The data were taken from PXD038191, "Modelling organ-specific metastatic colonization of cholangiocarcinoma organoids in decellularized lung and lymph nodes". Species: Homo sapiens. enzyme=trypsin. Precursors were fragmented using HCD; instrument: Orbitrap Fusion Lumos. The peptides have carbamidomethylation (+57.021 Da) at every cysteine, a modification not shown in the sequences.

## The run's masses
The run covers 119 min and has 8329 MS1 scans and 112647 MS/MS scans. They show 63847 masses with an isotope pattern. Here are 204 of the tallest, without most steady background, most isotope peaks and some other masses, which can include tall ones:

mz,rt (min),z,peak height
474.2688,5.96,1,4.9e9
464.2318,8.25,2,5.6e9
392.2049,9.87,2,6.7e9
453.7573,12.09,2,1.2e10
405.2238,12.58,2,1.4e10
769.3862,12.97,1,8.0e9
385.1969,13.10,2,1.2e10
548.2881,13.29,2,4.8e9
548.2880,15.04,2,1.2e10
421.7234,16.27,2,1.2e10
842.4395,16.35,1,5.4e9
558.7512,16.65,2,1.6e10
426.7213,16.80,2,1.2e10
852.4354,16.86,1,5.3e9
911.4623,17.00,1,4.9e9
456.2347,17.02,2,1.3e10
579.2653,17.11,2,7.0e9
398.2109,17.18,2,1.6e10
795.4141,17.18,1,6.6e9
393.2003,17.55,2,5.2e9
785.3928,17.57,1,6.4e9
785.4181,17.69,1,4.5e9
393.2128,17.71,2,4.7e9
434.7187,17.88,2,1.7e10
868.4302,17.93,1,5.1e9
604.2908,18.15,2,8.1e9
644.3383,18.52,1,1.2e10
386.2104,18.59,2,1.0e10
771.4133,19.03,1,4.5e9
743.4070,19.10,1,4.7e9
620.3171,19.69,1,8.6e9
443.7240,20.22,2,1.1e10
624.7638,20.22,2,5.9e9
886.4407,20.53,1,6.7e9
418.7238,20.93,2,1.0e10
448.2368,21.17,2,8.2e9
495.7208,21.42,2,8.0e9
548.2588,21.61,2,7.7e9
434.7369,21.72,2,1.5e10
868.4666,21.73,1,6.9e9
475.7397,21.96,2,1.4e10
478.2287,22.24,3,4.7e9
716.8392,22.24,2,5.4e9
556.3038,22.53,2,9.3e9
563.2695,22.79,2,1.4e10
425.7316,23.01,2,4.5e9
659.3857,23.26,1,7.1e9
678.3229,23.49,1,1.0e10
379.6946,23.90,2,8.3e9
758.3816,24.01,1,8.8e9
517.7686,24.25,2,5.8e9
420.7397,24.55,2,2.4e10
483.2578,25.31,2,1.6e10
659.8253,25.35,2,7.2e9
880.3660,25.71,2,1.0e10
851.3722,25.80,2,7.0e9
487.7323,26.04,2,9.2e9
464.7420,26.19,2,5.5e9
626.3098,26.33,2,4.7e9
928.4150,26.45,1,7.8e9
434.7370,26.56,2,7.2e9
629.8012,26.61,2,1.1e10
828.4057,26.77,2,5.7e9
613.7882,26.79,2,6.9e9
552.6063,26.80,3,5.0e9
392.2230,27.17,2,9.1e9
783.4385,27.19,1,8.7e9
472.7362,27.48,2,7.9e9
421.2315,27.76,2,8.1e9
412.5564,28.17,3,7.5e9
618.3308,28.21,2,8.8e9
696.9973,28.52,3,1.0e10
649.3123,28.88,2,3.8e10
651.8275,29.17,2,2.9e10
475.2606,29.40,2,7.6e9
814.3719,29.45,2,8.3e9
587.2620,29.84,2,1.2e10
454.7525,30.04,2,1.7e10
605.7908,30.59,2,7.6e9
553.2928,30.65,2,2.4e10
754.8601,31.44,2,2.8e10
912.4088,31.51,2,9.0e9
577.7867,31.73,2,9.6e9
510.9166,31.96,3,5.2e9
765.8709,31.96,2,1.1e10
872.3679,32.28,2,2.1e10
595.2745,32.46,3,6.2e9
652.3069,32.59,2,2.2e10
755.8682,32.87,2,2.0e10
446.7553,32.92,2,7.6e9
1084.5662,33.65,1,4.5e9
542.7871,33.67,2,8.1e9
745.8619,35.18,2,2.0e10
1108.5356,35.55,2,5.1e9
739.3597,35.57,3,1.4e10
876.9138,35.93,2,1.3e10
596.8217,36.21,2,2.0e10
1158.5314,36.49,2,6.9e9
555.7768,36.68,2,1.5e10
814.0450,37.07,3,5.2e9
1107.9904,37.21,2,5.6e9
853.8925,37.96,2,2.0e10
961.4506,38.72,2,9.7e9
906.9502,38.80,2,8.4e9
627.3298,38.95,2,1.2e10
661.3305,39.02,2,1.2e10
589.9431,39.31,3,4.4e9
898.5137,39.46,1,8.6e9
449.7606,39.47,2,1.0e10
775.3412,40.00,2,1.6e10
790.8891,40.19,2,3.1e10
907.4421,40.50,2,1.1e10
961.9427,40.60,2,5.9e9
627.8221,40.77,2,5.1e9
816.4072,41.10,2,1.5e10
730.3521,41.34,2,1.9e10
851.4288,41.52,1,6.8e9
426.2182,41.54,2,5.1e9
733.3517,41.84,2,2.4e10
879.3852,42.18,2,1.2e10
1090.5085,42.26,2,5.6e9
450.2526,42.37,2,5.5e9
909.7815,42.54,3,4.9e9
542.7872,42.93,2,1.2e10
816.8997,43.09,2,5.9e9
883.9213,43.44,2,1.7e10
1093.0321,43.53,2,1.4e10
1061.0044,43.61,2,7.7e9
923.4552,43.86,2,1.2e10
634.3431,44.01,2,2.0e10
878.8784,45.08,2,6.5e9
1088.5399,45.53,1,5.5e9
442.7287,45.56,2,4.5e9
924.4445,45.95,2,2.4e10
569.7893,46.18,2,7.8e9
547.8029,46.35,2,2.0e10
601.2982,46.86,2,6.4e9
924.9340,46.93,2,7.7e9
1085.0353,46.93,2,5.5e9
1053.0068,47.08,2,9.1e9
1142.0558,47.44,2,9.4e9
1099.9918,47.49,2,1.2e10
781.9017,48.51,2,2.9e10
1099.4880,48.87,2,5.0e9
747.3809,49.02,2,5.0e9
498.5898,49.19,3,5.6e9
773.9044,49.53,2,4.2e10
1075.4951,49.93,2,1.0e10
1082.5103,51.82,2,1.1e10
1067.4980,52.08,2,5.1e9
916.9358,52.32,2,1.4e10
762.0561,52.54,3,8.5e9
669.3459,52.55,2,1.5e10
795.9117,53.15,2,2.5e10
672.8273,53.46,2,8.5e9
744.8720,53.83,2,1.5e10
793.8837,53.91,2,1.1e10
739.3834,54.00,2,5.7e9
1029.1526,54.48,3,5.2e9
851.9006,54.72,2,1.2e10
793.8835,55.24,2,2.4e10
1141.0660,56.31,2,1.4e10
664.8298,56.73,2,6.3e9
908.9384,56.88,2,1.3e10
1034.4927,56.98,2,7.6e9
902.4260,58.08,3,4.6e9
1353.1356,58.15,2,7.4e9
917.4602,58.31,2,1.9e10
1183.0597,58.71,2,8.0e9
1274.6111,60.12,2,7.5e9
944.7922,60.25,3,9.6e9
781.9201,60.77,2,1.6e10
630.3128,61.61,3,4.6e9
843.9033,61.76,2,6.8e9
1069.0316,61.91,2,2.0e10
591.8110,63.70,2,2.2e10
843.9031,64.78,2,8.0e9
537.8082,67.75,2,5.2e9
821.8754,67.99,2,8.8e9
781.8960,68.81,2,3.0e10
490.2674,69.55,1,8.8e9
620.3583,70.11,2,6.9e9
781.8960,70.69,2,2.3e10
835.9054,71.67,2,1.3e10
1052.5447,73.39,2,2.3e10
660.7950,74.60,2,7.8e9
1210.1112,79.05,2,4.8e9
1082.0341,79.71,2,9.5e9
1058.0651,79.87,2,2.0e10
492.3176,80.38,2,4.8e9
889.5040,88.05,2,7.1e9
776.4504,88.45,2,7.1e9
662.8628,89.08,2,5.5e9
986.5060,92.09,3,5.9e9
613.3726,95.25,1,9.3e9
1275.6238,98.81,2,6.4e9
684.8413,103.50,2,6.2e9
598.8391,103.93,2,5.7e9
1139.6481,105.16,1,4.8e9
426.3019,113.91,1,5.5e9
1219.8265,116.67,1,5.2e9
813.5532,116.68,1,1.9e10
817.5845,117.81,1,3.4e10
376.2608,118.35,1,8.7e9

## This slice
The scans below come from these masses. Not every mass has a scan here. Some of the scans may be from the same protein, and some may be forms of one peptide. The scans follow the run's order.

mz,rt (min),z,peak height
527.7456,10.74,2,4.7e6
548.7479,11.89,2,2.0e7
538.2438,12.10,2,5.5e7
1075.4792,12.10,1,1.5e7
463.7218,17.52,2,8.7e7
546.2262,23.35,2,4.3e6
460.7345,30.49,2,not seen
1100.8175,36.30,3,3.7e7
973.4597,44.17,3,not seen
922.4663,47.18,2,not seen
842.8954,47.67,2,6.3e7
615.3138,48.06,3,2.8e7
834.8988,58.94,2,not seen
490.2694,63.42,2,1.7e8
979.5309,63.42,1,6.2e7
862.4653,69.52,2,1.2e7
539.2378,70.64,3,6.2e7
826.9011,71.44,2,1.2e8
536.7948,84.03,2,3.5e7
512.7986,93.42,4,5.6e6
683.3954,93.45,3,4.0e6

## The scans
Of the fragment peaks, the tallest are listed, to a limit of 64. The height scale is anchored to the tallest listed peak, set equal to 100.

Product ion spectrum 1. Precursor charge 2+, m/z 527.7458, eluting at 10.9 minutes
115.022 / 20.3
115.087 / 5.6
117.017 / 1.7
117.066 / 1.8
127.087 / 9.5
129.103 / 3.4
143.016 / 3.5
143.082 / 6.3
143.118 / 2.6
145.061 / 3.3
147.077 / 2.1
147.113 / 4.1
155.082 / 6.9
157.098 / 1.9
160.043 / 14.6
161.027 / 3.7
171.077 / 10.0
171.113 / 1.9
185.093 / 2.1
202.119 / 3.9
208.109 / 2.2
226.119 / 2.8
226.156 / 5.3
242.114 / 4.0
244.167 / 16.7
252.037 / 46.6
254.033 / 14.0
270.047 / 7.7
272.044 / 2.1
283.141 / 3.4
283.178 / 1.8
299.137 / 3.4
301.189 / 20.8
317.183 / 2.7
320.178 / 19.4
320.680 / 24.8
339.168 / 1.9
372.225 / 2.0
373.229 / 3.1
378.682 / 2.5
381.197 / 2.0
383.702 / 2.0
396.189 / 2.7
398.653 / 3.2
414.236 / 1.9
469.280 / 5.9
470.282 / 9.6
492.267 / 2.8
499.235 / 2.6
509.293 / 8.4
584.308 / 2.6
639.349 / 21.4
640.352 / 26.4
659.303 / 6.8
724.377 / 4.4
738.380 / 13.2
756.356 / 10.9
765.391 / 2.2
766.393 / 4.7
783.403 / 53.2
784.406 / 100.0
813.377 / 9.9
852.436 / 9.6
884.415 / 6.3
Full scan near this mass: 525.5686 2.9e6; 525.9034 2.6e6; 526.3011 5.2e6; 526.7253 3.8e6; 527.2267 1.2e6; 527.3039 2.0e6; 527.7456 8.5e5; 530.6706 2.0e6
Explained peaks: 129.103 -> y1-H2O; 143.082 -> a2; 147.113 -> y1; 171.077 -> b2; 242.114 -> b3; 299.137 -> b4; 378.682 -> y8++; 396.189 -> b5; 499.235 -> y11++; 659.303 -> y7; 756.356 -> y8; 813.377 -> y9; 884.415 -> y10
Putative peptide: GP[Oxidation]AGPP[Oxidation]GGP[Oxidation]GDK
Assignment confidence: low
Next best: none

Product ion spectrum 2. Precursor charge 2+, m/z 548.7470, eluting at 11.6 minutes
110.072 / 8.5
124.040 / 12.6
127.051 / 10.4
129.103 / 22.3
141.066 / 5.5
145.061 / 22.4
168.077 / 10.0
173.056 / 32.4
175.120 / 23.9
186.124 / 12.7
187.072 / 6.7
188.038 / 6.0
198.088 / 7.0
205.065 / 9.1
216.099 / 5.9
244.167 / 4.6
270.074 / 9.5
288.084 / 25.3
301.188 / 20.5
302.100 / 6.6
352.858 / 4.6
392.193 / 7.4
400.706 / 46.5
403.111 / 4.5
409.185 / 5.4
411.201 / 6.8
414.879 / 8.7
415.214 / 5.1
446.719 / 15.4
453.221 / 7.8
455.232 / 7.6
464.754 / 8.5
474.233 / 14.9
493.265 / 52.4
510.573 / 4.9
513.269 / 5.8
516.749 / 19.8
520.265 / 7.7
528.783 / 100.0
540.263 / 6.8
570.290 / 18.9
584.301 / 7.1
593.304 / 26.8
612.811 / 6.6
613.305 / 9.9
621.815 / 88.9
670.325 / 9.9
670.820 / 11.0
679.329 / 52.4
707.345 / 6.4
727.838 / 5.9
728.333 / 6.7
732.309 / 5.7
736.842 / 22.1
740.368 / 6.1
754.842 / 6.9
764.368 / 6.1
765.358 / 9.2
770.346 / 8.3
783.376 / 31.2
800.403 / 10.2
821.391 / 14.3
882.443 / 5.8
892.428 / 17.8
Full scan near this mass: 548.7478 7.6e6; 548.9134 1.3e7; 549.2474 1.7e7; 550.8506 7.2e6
Explained peaks: 110.072 -> immonium H; 129.103 -> y1-H2O; 141.066 -> b2-CH4SO; 205.065 -> b2; 244.167 -> y2; 301.188 -> y3; 411.201 -> y9++; 446.719 -> y10++; 513.269 -> y5; 516.749 -> precursor-CH4SO++; 570.290 -> y6; 707.345 -> y7; 732.309 -> b9-CH4SO; 764.368 -> y8; 821.391 -> y9; 892.428 -> y10
Putative peptide: GM[Oxidation]AGGHGPDGPK
Assignment confidence: high
Next best: none

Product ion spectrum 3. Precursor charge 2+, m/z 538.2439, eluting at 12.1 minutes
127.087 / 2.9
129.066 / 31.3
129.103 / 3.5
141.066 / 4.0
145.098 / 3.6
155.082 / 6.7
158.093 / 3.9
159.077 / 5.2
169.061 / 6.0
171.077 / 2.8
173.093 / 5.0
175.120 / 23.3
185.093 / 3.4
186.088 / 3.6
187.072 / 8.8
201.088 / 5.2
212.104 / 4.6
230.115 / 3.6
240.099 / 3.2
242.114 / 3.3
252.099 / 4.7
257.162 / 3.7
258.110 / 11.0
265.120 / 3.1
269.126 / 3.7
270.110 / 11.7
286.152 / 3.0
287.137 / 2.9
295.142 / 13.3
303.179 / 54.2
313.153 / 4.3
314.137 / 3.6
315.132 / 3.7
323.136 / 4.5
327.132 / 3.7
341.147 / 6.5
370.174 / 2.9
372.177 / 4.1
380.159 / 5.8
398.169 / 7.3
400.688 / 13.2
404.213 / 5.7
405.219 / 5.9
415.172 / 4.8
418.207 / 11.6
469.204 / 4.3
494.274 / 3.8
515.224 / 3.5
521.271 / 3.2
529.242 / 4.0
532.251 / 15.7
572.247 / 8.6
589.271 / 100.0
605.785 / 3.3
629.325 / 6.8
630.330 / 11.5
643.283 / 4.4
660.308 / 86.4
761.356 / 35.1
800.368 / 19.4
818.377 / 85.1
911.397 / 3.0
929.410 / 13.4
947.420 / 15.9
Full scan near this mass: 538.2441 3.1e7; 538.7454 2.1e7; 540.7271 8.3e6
Explained peaks: 129.066 -> b2; 141.066 -> internal-GT-H2O; 145.098 -> internal-TA-CO; 155.082 -> internal-TA-H2O; 158.093 -> y1-NH3; 159.077 -> internal-GT; 169.061 -> internal-EG-H2O; 173.093 -> internal-TA; 175.120 -> y1; 187.072 -> internal-EG; 201.088 -> internal-AE; 230.115 -> a3; 240.099 -> b3-H2O; 258.110 -> b3; 286.152 -> y3-NH3; 287.137 -> a4; 295.142 -> y6++; 303.179 -> y3; 315.132 -> b4; 372.177 -> y8-H2O++; 398.169 -> b5-H2O; 400.688 -> y9-H2O++; 418.207 -> y4; 469.204 -> b6-H2O; 515.224 -> y5-NH3; 529.242 -> precursor-H2O++; 532.251 -> y5; 572.247 -> y6-NH3; 589.271 -> y6; 643.283 -> y7-NH3; 660.308 -> y7; 761.356 -> y8; 800.368 -> y9-H2O; 818.377 -> y9; 929.410 -> y10-H2O; 947.420 -> y10
Putative peptide: GAEGTAGNDGAR
Assignment confidence: very high
Next best: none

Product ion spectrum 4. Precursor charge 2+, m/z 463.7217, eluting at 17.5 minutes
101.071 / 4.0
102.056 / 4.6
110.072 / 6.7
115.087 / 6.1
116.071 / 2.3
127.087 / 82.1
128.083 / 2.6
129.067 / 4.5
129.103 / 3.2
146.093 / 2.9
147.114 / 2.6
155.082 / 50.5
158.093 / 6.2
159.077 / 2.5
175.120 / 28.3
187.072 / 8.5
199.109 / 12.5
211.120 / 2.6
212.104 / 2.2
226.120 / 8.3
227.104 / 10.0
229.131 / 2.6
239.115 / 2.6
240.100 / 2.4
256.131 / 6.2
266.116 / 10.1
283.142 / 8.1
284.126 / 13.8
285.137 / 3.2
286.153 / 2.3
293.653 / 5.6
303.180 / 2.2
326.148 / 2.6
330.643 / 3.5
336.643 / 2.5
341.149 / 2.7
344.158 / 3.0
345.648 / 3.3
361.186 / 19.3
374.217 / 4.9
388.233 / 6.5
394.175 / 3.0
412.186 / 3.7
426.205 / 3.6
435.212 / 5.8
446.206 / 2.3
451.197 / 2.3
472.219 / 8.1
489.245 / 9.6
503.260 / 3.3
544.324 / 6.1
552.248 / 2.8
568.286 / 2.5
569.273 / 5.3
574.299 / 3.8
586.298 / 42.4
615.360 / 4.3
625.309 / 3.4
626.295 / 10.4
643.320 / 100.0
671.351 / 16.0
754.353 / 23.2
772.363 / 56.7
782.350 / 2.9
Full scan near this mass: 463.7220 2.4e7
Explained peaks: 101.071 -> immonium Q; 102.056 -> immonium E; 127.087 -> a2; 155.082 -> b2; 158.093 -> y1-NH3; 159.077 -> internal-EG-CO; 175.120 -> y1; 187.072 -> internal-EG; 199.109 -> internal-PE-CO; 226.120 -> internal-PQ; 227.104 -> internal-PE; 256.131 -> a3; 266.116 -> b3-H2O; 283.142 -> internal-GPQ; 284.126 -> b3; 285.137 -> y5-NH3++; 286.153 -> y2-H2O; 293.653 -> y5++; 341.149 -> b4; 344.158 -> y3-NH3; 361.186 -> y3; 412.186 -> internal-EGPQ; 426.205 -> y8-H2O++; 435.212 -> y8++; 472.219 -> y4-NH3; 489.245 -> y4; 569.273 -> y5-NH3; 586.298 -> y5; 626.295 -> y6-NH3; 643.320 -> y6; 754.353 -> y7-H2O; 772.363 -> y7
Putative peptide: GPEGPQGQ[Deamidated]R
Assignment confidence: low
Next best: none

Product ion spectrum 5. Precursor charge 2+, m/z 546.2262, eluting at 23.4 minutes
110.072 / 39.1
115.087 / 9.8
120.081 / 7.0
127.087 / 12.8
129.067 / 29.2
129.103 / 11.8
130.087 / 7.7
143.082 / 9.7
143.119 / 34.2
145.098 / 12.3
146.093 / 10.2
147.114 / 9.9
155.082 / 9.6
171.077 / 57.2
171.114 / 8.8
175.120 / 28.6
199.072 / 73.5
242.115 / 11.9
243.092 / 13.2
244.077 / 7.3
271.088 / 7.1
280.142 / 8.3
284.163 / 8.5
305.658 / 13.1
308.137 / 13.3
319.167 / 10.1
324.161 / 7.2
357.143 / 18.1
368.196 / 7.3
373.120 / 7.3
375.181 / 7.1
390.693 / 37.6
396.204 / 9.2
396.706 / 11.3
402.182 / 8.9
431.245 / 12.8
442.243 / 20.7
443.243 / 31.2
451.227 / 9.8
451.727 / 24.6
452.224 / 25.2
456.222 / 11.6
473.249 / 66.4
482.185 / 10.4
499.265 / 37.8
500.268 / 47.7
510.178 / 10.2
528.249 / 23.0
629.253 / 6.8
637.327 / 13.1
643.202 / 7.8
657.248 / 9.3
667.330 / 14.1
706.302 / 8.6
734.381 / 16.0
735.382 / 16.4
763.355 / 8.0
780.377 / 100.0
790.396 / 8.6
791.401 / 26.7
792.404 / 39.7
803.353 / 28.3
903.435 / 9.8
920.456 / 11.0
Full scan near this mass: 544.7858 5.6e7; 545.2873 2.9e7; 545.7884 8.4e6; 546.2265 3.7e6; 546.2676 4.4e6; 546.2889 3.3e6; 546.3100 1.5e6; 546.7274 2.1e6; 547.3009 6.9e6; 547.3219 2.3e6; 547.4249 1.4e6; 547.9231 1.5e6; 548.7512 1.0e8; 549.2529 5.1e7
Explained peaks: 110.072 -> immonium H; 120.081 -> immonium F; 129.103 -> y1-H2O; 130.087 -> y1-NH3; 147.114 -> y1; 271.088 -> b2-H2O; 402.182 -> y6++; 431.245 -> y3; 643.202 -> b5-H2O; 706.302 -> y5; 803.353 -> y6
Putative peptide: QCPCDHFK
Assignment confidence: high
Next best: none

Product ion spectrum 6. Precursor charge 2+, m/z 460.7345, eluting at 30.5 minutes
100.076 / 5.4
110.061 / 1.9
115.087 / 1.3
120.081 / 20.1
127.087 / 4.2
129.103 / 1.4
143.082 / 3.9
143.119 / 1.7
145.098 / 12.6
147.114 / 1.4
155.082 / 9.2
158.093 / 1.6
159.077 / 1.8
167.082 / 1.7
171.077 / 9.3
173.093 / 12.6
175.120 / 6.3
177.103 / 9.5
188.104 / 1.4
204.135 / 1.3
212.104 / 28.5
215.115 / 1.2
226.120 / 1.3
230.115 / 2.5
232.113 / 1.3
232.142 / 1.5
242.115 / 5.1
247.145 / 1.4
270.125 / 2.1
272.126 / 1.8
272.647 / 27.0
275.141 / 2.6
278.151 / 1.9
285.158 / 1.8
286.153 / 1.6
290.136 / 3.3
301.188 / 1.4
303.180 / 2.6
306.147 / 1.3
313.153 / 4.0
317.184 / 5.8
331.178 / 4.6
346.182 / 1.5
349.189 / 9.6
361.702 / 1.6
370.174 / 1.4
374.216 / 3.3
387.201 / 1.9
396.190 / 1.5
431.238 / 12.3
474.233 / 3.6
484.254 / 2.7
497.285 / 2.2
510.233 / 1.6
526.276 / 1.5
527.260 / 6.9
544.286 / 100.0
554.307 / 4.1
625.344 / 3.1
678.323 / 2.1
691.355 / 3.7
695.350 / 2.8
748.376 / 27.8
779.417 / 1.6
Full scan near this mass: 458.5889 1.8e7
Explained peaks: 120.081 -> immonium F; 145.098 -> a2; 155.082 -> b2-H2O; 158.093 -> y1-NH3; 159.077 -> internal-TG; 173.093 -> b2; 175.120 -> y1; 212.104 -> b3-H2O; 215.115 -> y2-NH3; 230.115 -> b3; 232.142 -> y2; 242.115 -> internal-PGS; 272.647 -> y6++; 286.153 -> y3-NH3; 303.180 -> y3; 306.147 -> internal-TGF; 313.153 -> internal-PGSA; 346.182 -> y7++; 370.174 -> internal-PGSAG; 474.233 -> b5; 526.276 -> y6-H2O; 527.260 -> y6-NH3; 544.286 -> y6; 691.355 -> y7; 748.376 -> y8
Putative peptide: ATGFPGSAGR
Assignment confidence: very high
Next best: none

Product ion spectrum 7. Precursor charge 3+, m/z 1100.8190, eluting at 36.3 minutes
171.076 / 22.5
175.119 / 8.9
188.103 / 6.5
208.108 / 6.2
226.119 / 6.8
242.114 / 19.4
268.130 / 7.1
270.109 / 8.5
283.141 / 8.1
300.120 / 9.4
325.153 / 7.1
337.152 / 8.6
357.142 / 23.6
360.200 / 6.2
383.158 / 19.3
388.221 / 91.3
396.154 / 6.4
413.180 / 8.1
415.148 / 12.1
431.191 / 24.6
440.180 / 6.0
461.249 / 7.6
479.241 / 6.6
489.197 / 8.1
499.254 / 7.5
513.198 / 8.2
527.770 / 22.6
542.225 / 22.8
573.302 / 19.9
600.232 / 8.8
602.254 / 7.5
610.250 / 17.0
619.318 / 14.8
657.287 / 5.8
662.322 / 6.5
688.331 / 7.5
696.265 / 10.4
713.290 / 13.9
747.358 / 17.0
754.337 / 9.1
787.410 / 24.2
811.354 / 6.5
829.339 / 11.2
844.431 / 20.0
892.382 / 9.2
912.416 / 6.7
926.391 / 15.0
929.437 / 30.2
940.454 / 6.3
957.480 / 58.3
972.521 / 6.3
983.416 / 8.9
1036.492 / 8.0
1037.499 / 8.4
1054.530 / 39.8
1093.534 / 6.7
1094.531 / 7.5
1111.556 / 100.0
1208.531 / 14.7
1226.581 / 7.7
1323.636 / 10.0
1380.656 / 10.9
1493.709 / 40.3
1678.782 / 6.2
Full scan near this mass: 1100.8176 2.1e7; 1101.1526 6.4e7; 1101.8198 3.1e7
Explained peaks: 171.076 -> internal-GP[Oxidation]; 175.119 -> y1; 208.108 -> b3-H2O; 226.119 -> b3; 242.114 -> internal-QP[Oxidation]; 268.130 -> internal-P[Oxidation]GP; 270.109 -> internal-GPD; 283.141 -> b4; 300.120 -> internal-P[Oxidation]GE; 325.153 -> internal-GPP[Oxidation]G; 360.200 -> y3; 383.158 -> internal-P[Oxidation]GPD; 415.148 -> internal-DP[Oxidation]GE; 440.180 -> internal-P[Oxidation]GPDG; 461.249 -> y4; 479.241 -> y10++; 513.198 -> internal-P[Oxidation]GGP[Oxidation]GD; 527.770 -> y11++; 600.232 -> internal-P[Oxidation]GEDGQ; 619.318 -> y6; 662.322 -> y14++; 747.358 -> y16++; 787.410 -> y8; 844.431 -> y9; 940.454 -> y10-NH3; 957.480 -> y10; 1037.499 -> y11-NH3; 1054.530 -> y11; 1093.534 -> y12-H2O; 1094.531 -> y12-NH3; 1111.556 -> y12; 1208.531 -> b14; 1226.581 -> y13; 1323.636 -> y14; 1380.656 -> y15; 1493.709 -> y16; 1678.782 -> y18
Putative peptide: GPAGP[Oxidation]P[Oxidation]GGP[Oxidation]GDKGDP[Oxidation]GEDGQP[Oxidation]GPDGPP[Oxidation]GPAGTTGQR
Assignment confidence: very low
Next best: GP[Oxidation]AGPP[Oxidation]GGP[Oxidation]GDKGDP[Oxidation]GEDGQP[Oxidation]GPDGPP[Oxidation]GPAGTTGQR, very low

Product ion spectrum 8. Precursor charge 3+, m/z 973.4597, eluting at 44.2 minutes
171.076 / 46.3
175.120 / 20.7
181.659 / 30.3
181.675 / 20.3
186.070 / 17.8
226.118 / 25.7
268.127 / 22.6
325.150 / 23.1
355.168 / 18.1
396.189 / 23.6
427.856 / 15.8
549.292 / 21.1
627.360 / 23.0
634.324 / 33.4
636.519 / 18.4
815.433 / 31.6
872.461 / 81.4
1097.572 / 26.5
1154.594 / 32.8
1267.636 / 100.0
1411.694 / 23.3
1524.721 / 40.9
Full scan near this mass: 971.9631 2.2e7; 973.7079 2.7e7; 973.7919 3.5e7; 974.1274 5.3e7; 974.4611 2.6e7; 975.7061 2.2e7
Explained peaks: no assignments
Putative peptide: unknown

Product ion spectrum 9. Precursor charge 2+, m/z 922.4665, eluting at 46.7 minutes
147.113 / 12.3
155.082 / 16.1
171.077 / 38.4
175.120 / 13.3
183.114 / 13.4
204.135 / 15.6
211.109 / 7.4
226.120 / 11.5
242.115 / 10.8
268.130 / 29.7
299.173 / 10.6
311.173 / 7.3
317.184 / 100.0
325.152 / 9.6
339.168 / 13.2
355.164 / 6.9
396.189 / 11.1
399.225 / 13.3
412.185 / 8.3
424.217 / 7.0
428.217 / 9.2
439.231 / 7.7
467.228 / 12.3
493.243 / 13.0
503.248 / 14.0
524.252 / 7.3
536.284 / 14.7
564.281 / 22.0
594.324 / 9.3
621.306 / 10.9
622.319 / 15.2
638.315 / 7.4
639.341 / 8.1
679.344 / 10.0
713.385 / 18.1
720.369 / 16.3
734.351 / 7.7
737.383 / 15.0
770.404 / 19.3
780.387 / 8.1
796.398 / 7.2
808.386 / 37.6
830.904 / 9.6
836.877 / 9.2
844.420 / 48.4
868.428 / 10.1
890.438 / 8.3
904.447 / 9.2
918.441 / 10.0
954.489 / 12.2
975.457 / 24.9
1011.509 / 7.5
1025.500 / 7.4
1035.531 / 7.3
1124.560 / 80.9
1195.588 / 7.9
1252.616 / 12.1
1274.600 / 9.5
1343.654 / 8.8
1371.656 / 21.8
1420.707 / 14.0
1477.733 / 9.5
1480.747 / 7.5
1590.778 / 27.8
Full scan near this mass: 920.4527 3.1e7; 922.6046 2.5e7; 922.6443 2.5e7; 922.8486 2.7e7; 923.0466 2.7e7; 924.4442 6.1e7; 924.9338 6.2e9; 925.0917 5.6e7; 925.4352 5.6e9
Explained peaks: 147.113 -> y1; 155.082 -> internal-GP; 171.077 -> internal-P[Oxidation]G; 183.114 -> internal-PP[Oxidation]-CO; 204.135 -> y2; 211.109 -> internal-PP[Oxidation]; 226.120 -> internal-GPA; 242.115 -> internal-GAP[Oxidation]; 268.130 -> internal-GPP[Oxidation]; 299.173 -> y3-H2O; 317.184 -> y3; 325.152 -> internal-GPP[Oxidation]G; 339.168 -> internal-P[Oxidation]GPA; 355.164 -> internal-AP[Oxidation]GP[Oxidation]; 396.189 -> internal-P[Oxidation]GPAG; 412.185 -> internal-P[Oxidation]GP[Oxidation]AG; 424.217 -> b5; 428.217 -> y4-H2O; 467.228 -> internal-P[Oxidation]GPAGA; 493.243 -> internal-PP[Oxidation]GPAG; 503.248 -> y5; 713.385 -> y7; 720.369 -> b9; 770.404 -> y8; 844.420 -> y19++; 890.438 -> b11; 954.489 -> y10; 1011.509 -> y11; 1124.560 -> y12; 1195.588 -> y13; 1252.616 -> y14; 1420.707 -> y16; 1477.733 -> y17; 1590.778 -> y18
Putative peptide: VGPP[Oxidation]GPAGAP[Oxidation]GP[Oxidation]AGPLGEP[Oxidation]GK
Assignment confidence: moderate
Next best: none

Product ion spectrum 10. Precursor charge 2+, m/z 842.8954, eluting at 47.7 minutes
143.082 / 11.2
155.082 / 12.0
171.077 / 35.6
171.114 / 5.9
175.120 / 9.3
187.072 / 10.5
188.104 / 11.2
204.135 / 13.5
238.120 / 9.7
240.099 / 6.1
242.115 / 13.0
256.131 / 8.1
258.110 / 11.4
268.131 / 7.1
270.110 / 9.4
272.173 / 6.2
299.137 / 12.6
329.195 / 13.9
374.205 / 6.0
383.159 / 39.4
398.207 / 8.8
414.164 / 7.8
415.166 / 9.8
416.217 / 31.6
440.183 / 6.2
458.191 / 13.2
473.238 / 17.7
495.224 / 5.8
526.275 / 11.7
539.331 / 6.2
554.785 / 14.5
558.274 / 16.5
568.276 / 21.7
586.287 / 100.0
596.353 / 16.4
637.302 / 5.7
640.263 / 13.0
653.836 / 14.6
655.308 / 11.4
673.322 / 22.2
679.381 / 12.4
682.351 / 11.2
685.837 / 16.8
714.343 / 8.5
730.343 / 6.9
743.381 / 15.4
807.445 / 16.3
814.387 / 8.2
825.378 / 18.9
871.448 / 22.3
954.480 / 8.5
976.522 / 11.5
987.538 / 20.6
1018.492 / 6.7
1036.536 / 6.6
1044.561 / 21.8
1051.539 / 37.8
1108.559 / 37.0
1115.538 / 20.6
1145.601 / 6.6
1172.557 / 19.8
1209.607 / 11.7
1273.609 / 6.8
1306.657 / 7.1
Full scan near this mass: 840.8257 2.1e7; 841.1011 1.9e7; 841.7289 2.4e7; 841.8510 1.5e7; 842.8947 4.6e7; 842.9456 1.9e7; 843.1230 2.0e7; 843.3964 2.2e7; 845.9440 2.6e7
Explained peaks: 175.120 -> y1; 187.072 -> b2; 238.120 -> internal-GPT-H2O; 240.099 -> b3-H2O; 256.131 -> internal-GPT; 258.110 -> b3; 272.173 -> y2; 329.195 -> y3; 495.224 -> b6-H2O; 526.275 -> y11-CH4SO++; 539.331 -> y5; 558.274 -> y11++; 596.353 -> y6; 637.302 -> y13++; 653.836 -> y14-CH4SO++; 685.837 -> y14++; 714.343 -> y15++; 807.445 -> y9-CH4SO; 814.387 -> y17++; 871.448 -> y9; 954.480 -> y10-CH4SO; 1018.492 -> y10; 1051.539 -> y11-CH4SO; 1108.559 -> y12-CH4SO; 1115.538 -> y11; 1172.557 -> y12; 1209.607 -> y13-CH4SO; 1273.609 -> y13; 1306.657 -> y14-CH4SO
Putative peptide: GEAGPTGPM[Oxidation]GAM[Oxidation]GPLGPR
Assignment confidence: very high
Next best: none

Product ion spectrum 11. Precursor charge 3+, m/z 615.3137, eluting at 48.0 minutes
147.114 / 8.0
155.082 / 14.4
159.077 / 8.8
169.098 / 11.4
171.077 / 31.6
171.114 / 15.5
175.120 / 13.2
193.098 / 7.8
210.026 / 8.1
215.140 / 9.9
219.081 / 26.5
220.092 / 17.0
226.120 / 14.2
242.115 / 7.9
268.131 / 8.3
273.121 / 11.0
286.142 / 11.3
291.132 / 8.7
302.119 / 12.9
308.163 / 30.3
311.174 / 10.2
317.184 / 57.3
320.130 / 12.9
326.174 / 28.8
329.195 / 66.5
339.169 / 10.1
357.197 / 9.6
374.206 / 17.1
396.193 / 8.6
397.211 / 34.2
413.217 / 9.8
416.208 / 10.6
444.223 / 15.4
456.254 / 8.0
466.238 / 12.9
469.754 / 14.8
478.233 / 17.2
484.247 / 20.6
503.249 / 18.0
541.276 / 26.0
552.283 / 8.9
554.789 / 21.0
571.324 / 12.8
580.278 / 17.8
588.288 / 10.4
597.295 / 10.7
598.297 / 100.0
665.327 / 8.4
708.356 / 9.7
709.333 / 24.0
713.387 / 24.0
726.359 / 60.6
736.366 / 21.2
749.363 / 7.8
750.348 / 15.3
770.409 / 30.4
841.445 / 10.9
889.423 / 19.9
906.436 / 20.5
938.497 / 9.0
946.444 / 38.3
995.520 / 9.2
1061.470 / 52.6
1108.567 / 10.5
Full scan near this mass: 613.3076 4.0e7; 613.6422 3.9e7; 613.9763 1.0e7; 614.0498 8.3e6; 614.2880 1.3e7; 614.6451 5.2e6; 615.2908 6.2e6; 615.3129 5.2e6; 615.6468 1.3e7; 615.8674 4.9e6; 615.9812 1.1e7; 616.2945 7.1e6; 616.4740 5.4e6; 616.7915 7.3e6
Explained peaks: 147.114 -> y1; 226.120 -> internal-GPA; 242.115 -> internal-GP[Oxidation]A; 268.131 -> internal-GPP[Oxidation]; 317.184 -> y3; 339.169 -> internal-AP[Oxidation]GP; 357.197 -> y7++; 397.211 -> internal-PLGE; 469.754 -> y10++; 503.249 -> y5; 554.789 -> y12++; 665.327 -> b8; 713.387 -> y7; 736.366 -> b9; 770.409 -> y8; 841.445 -> y9; 906.436 -> b11; 938.497 -> y10; 995.520 -> y11; 1108.567 -> y12
Putative peptide: VGPP[Oxidation]GP[Oxidation]AGAP[Oxidation]GPAGPLGEP[Oxidation]GK
Assignment confidence: very low
Next best: VGP[Oxidation]P[Oxidation]GPAGAP[Oxidation]GPAGPLGEP[Oxidation]GK, very low

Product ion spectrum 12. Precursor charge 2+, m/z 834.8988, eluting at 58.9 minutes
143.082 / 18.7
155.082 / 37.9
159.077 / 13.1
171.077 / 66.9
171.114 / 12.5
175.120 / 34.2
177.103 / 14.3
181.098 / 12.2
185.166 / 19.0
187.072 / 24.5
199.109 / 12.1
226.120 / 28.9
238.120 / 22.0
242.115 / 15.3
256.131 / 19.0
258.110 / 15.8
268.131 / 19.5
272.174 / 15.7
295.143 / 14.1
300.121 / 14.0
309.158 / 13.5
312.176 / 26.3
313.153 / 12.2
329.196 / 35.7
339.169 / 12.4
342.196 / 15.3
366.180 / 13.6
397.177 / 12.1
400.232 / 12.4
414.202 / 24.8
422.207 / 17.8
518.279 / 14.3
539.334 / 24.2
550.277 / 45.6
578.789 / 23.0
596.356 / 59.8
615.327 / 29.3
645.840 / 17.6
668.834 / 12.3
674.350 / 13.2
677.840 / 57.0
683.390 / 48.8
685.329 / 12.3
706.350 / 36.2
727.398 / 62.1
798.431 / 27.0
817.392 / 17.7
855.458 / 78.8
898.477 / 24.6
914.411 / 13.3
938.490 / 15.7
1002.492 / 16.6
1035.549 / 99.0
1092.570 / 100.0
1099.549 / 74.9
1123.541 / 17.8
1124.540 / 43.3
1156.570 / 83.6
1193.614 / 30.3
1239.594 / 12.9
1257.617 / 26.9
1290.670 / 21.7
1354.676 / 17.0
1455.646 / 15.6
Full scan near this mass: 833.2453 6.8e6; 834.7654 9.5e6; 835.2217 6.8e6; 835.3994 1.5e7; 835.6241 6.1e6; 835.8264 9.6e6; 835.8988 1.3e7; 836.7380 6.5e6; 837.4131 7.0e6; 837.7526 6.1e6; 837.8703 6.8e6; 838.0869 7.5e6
Compared with scan 10, the neutral mass is about 15.99 Da lighter. Shared peaks include that scan's b2, b3, y1, y2, y3, y5 and y6. Shifted by that mass, divided by the ion's charge: that scan's y9 to 855.458, y10 to 1002.492, y11 to 1099.549, y11++ to 550.277, y12 to 1156.570.
Explained peaks: 155.082 -> internal-GP; 159.077 -> a2; 171.114 -> internal-LG; 175.120 -> y1; 181.098 -> internal-PT-H2O; 187.072 -> b2; 199.109 -> internal-PT; 226.120 -> internal-AGP; 238.120 -> internal-GPT-H2O; 256.131 -> internal-GPT; 258.110 -> b3; 272.174 -> y2; 313.153 -> internal-GPTG; 329.196 -> y3; 518.279 -> y11-CH4SO++; 539.334 -> y5; 550.277 -> y11++; 578.789 -> y12++; 596.356 -> y6; 645.840 -> y14-CH4SO++; 668.834 -> y14-H2O++; 674.350 -> y15-CH4SO++; 677.840 -> y14++; 706.350 -> y15++; 727.398 -> y7; 798.431 -> y8; 855.458 -> y9; 938.490 -> y10-CH4SO; 1002.492 -> y10; 1035.549 -> y11-CH4SO; 1092.570 -> y12-CH4SO; 1099.549 -> y11; 1156.570 -> y12; 1193.614 -> y13-CH4SO; 1257.617 -> y13; 1290.670 -> y14-CH4SO; 1354.676 -> y14
Putative peptide: GEAGPTGPM[Oxidation]GAMGPLGPR
Assignment confidence: very high
Next best: none

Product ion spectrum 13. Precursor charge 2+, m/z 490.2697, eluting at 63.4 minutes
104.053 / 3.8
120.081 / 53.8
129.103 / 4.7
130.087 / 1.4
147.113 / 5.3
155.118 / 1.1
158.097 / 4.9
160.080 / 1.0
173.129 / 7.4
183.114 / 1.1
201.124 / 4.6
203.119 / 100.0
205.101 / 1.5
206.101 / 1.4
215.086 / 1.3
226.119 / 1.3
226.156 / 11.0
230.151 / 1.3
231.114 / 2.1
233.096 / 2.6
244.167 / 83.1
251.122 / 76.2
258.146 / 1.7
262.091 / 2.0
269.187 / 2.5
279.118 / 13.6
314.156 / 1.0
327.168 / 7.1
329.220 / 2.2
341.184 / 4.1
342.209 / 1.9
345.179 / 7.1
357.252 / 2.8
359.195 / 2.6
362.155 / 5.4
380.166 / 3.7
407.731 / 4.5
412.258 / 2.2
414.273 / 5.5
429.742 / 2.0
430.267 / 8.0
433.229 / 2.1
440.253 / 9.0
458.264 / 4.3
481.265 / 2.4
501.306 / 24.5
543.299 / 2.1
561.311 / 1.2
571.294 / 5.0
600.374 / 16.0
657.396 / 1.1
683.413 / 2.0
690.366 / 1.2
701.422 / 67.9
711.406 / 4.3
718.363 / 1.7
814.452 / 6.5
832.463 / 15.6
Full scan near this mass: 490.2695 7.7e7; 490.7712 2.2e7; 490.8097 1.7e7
Explained peaks: 104.053 -> immonium M; 120.081 -> immonium F; 129.103 -> y1-H2O; 130.087 -> y1-NH3; 147.113 -> y1; 173.129 -> internal-TV-CO; 183.114 -> internal-TV-H2O; 201.124 -> internal-TV; 205.101 -> internal-MT-CO; 215.086 -> internal-MT-H2O; 226.156 -> y2-H2O; 233.096 -> internal-MT; 244.167 -> y2; 251.122 -> a2; 258.146 -> internal-SGL; 279.118 -> b2; 342.209 -> y7-H2O++; 345.179 -> internal-TVSG; 357.252 -> y3; 362.155 -> b3-H2O; 380.166 -> b3; 407.731 -> y8-H2O++; 414.273 -> y4; 481.265 -> precursor-H2O++; 501.306 -> y5; 600.374 -> y6; 683.413 -> y7-H2O; 701.422 -> y7; 718.363 -> b7-H2O; 814.452 -> y8-H2O; 832.463 -> y8
Putative peptide: FMTVSGLPK
Assignment confidence: very high
Next best: none

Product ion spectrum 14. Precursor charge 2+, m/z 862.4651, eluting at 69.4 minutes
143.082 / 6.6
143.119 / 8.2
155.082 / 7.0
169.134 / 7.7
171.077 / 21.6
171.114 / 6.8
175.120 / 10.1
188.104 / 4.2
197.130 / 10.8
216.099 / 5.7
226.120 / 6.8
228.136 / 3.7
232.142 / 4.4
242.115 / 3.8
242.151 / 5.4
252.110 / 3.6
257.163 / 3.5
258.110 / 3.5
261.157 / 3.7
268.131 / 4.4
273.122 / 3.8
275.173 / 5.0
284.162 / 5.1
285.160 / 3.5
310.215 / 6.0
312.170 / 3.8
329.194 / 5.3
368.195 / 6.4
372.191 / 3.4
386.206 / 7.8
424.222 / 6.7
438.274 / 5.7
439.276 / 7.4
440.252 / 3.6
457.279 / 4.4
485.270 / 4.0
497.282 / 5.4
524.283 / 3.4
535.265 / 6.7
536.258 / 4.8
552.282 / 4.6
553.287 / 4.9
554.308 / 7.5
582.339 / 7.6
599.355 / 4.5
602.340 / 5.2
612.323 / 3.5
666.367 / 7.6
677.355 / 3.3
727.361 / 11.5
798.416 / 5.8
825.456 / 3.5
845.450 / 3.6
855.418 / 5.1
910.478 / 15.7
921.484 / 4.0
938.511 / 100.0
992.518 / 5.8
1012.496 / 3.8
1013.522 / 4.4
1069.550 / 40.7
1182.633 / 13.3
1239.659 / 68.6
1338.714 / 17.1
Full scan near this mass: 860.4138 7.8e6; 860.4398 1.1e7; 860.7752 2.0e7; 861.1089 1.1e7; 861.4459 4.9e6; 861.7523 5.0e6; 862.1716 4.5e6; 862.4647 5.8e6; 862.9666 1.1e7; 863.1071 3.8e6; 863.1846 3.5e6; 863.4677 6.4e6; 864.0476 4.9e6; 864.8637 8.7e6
Explained peaks: 143.082 -> internal-P[Oxidation]G-CO; 143.119 -> a2; 155.082 -> internal-GP; 169.134 -> internal-PV-CO; 171.077 -> internal-P[Oxidation]G; 171.114 -> b2; 175.120 -> y1; 188.104 -> internal-SQ-CO; 197.130 -> internal-PV; 216.099 -> internal-SQ; 228.136 -> internal-QV; 258.110 -> internal-P[Oxidation]GS; 273.122 -> internal-GSQ; 285.160 -> internal-QVG; 312.170 -> y3-NH3; 329.194 -> y3; 368.195 -> b4-H2O; 372.191 -> internal-GSQV; 386.206 -> b4; 457.279 -> a5; 485.270 -> b5; 524.283 -> b6-H2O; 582.339 -> y6; 825.456 -> y9; 921.484 -> y10-NH3; 938.511 -> y10; 1069.550 -> y11; 1182.633 -> y12; 1239.659 -> y13; 1338.714 -> y14
Putative peptide: LGSQVGLMP[Oxidation]GSVGPVGPR
Assignment confidence: very high
Next best: none

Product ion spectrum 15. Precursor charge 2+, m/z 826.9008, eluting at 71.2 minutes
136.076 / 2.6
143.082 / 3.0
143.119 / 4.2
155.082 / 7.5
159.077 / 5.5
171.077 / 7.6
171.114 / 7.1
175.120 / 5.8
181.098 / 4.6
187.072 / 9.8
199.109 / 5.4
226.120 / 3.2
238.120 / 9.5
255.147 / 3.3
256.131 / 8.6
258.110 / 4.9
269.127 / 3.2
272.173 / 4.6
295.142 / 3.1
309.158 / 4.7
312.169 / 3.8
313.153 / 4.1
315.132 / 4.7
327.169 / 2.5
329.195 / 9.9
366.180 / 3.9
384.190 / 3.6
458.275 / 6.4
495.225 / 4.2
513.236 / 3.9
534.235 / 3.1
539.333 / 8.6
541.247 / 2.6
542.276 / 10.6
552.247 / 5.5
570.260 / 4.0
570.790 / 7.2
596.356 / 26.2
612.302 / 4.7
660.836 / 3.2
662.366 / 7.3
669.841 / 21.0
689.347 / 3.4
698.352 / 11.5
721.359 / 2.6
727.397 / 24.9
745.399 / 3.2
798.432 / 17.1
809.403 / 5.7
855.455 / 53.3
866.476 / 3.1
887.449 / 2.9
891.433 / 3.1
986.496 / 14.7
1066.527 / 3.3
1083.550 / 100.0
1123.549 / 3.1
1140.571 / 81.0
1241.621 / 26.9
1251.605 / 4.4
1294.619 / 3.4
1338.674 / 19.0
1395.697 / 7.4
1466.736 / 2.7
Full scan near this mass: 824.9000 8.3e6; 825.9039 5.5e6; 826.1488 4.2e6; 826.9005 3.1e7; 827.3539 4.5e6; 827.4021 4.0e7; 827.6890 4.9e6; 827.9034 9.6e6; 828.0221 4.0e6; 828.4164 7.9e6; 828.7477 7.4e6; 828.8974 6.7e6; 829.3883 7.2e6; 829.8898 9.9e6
Against scan 12, the neutral mass is about 16.00 Da lighter. The peaks in common include scan 12's y1, y2, y3, y5, y6, y7, y8 and y9. Shifted by that mass, divided by the ion's charge: that scan's y10 to 986.496, y11 to 1083.550, y11++ to 542.276, y12 to 1140.571, y12++ to 570.790.
Explained peaks: 143.119 -> internal-LG-CO; 155.082 -> internal-GP; 159.077 -> a2; 171.114 -> internal-LG; 175.120 -> y1; 181.098 -> internal-PT-H2O; 187.072 -> b2; 199.109 -> internal-PT; 226.120 -> internal-AGP; 238.120 -> internal-GPT-H2O; 255.147 -> y2-NH3; 256.131 -> internal-GPT; 258.110 -> b3; 272.173 -> y2; 312.169 -> y3-NH3; 313.153 -> internal-GPTG; 315.132 -> b4; 327.169 -> internal-AGPT; 329.195 -> y3; 495.225 -> b6-H2O; 513.236 -> b6; 539.333 -> y5; 541.247 -> internal-PTGPMG; 542.276 -> y11++; 552.247 -> b7-H2O; 570.260 -> b7; 570.790 -> y12++; 596.356 -> y6; 660.836 -> y14-H2O++; 669.841 -> y14++; 689.347 -> y15-H2O++; 698.352 -> y15++; 727.397 -> y7; 798.432 -> y8; 855.455 -> y9; 986.496 -> y10; 1066.527 -> y11-NH3; 1083.550 -> y11; 1123.549 -> y12-NH3; 1140.571 -> y12; 1241.621 -> y13; 1338.674 -> y14; 1395.697 -> y15; 1466.736 -> y16
Putative peptide: GEAGPTGPMGAMGPLGPR
Assignment confidence: very high
Next best: none

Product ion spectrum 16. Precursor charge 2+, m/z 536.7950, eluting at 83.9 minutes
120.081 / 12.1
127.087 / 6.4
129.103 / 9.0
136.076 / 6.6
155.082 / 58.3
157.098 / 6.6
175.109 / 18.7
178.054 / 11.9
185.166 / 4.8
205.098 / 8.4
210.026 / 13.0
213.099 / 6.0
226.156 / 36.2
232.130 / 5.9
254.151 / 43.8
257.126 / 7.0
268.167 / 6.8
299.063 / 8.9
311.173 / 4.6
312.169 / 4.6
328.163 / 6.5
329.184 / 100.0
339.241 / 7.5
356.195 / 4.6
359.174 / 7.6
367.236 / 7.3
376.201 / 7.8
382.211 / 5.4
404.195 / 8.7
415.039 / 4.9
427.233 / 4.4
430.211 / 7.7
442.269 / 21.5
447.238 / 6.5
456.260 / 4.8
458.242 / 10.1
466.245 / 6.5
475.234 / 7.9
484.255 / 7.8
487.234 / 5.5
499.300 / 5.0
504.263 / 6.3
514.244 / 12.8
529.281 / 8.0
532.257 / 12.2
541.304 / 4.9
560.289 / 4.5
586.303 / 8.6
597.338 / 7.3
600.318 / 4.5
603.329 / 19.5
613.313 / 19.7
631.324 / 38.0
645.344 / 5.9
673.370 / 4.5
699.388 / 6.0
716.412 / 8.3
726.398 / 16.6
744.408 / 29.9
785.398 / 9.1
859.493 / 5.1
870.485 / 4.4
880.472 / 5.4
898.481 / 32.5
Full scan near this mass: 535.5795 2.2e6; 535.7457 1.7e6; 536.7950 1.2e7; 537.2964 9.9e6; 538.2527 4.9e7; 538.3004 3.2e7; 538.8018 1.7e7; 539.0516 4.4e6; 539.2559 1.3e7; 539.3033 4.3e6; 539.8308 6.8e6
Explained peaks: no assignments
Putative peptide: no peptide assigned

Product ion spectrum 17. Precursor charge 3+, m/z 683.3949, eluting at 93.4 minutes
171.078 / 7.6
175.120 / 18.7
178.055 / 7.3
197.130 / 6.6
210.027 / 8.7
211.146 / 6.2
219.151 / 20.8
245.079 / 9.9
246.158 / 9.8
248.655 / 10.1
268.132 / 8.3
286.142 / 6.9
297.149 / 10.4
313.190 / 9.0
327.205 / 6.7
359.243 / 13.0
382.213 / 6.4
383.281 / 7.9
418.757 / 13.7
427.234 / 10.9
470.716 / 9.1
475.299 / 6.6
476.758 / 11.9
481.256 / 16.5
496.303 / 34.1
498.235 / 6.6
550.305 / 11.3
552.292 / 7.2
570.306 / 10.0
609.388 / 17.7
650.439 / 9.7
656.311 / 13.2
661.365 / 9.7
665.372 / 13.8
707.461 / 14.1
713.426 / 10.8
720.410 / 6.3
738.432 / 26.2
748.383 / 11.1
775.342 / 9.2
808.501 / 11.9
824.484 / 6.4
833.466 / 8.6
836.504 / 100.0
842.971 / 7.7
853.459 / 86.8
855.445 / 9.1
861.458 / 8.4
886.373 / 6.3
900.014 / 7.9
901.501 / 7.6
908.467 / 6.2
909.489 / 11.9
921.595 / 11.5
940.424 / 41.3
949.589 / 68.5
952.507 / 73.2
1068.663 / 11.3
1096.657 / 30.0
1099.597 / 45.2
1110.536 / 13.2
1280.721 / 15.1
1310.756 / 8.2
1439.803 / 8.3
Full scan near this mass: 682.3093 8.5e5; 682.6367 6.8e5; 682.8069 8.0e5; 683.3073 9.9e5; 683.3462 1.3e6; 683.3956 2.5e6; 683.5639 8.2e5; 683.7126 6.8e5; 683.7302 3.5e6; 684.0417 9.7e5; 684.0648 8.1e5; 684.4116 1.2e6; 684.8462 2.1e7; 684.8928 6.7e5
Explained peaks: 175.120 -> y1; 245.079 -> internal-DE; 246.158 -> y2; 248.655 -> y4++; 268.132 -> internal-VGE-H2O; 286.142 -> internal-VGE; 359.243 -> y3; 383.281 -> b3; 418.757 -> b8++; 427.234 -> y7++; 475.299 -> b9++; 496.303 -> y4; 550.305 -> y9++; 609.388 -> y5; 650.439 -> b6; 707.461 -> b7; 720.410 -> b13++; 738.432 -> y6; 833.466 -> y15++; 836.504 -> b8; 853.459 -> y7; 921.595 -> a9; 949.589 -> b9; 1068.663 -> a10; 1096.657 -> b10; 1099.597 -> y9; 1310.756 -> b12; 1439.803 -> b13
Putative peptide: LLRPAVGEIFVDELHLAR
Assignment confidence: very high
Next best: none

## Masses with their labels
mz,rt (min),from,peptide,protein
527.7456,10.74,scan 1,GP[Oxidation]AGPP[Oxidation]GGP[Oxidation]GDK (only a guess),"COL5A2, if the peptide is right"
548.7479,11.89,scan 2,GM[Oxidation]AGGHGPDGPK,COL5A2
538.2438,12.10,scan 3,GAEGTAGNDGAR,COL5A2
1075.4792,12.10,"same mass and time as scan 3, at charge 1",GAEGTAGNDGAR,COL5A2
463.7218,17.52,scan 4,GPEGPQGQ[Deamidated]R (uncertain),"COL5A2, if the peptide is right"
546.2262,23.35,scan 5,QCPCDHFK,CXCL17
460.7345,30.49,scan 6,ATGFPGSAGR,COL5A2
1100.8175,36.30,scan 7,GPAGP[Oxidation]P[Oxidation]GGP[Oxidation]GDKGDP[Oxidation]GEDGQP[Oxidation]GPDGPP[Oxidation]GPAGTTGQR (only a guess),"COL5A2, if the peptide is right"
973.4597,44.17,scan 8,unknown,-
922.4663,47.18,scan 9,VGPP[Oxidation]GPAGAP[Oxidation]GP[Oxidation]AGPLGEP[Oxidation]GK (uncertain),"COL5A2, if the peptide is right"
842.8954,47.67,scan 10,GEAGPTGPM[Oxidation]GAM[Oxidation]GPLGPR,COL5A2
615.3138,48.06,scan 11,VGPP[Oxidation]GP[Oxidation]AGAP[Oxidation]GPAGPLGEP[Oxidation]GK (only a guess),"COL5A2, if the peptide is right"
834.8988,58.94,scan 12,GEAGPTGPM[Oxidation]GAMGPLGPR,COL5A2
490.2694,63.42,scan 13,FMTVSGLPK,CXCL17
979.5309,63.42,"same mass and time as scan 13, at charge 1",FMTVSGLPK,CXCL17
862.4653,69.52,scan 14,LGSQVGLMP[Oxidation]GSVGPVGPR,COL5A2
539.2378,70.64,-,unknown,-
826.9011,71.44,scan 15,GEAGPTGPMGAMGPLGPR,COL5A2
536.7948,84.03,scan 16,unknown,-
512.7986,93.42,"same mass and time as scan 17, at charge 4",LLRPAVGEIFVDELHLAR,NTNG1
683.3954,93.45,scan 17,LLRPAVGEIFVDELHLAR,NTNG1

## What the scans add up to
- Scans 2, 3, 6, 10, 12, 14 and 15: 5 peptides of Collagen alpha-2(V) chain (COL5A2, P05997). These scans cover residues 204-221, 321-338, 732-743, 786-797 and 907-916 of its 1499 residues. Scans 1, 4, 7, 9 and 11 may belong here too.
- Scans 5 and 13: 2 peptides of C-X-C motif chemokine 17 (CXCL17, Q6UXB2). These scans cover residues 64-72 and 74-81 of its 119 residues.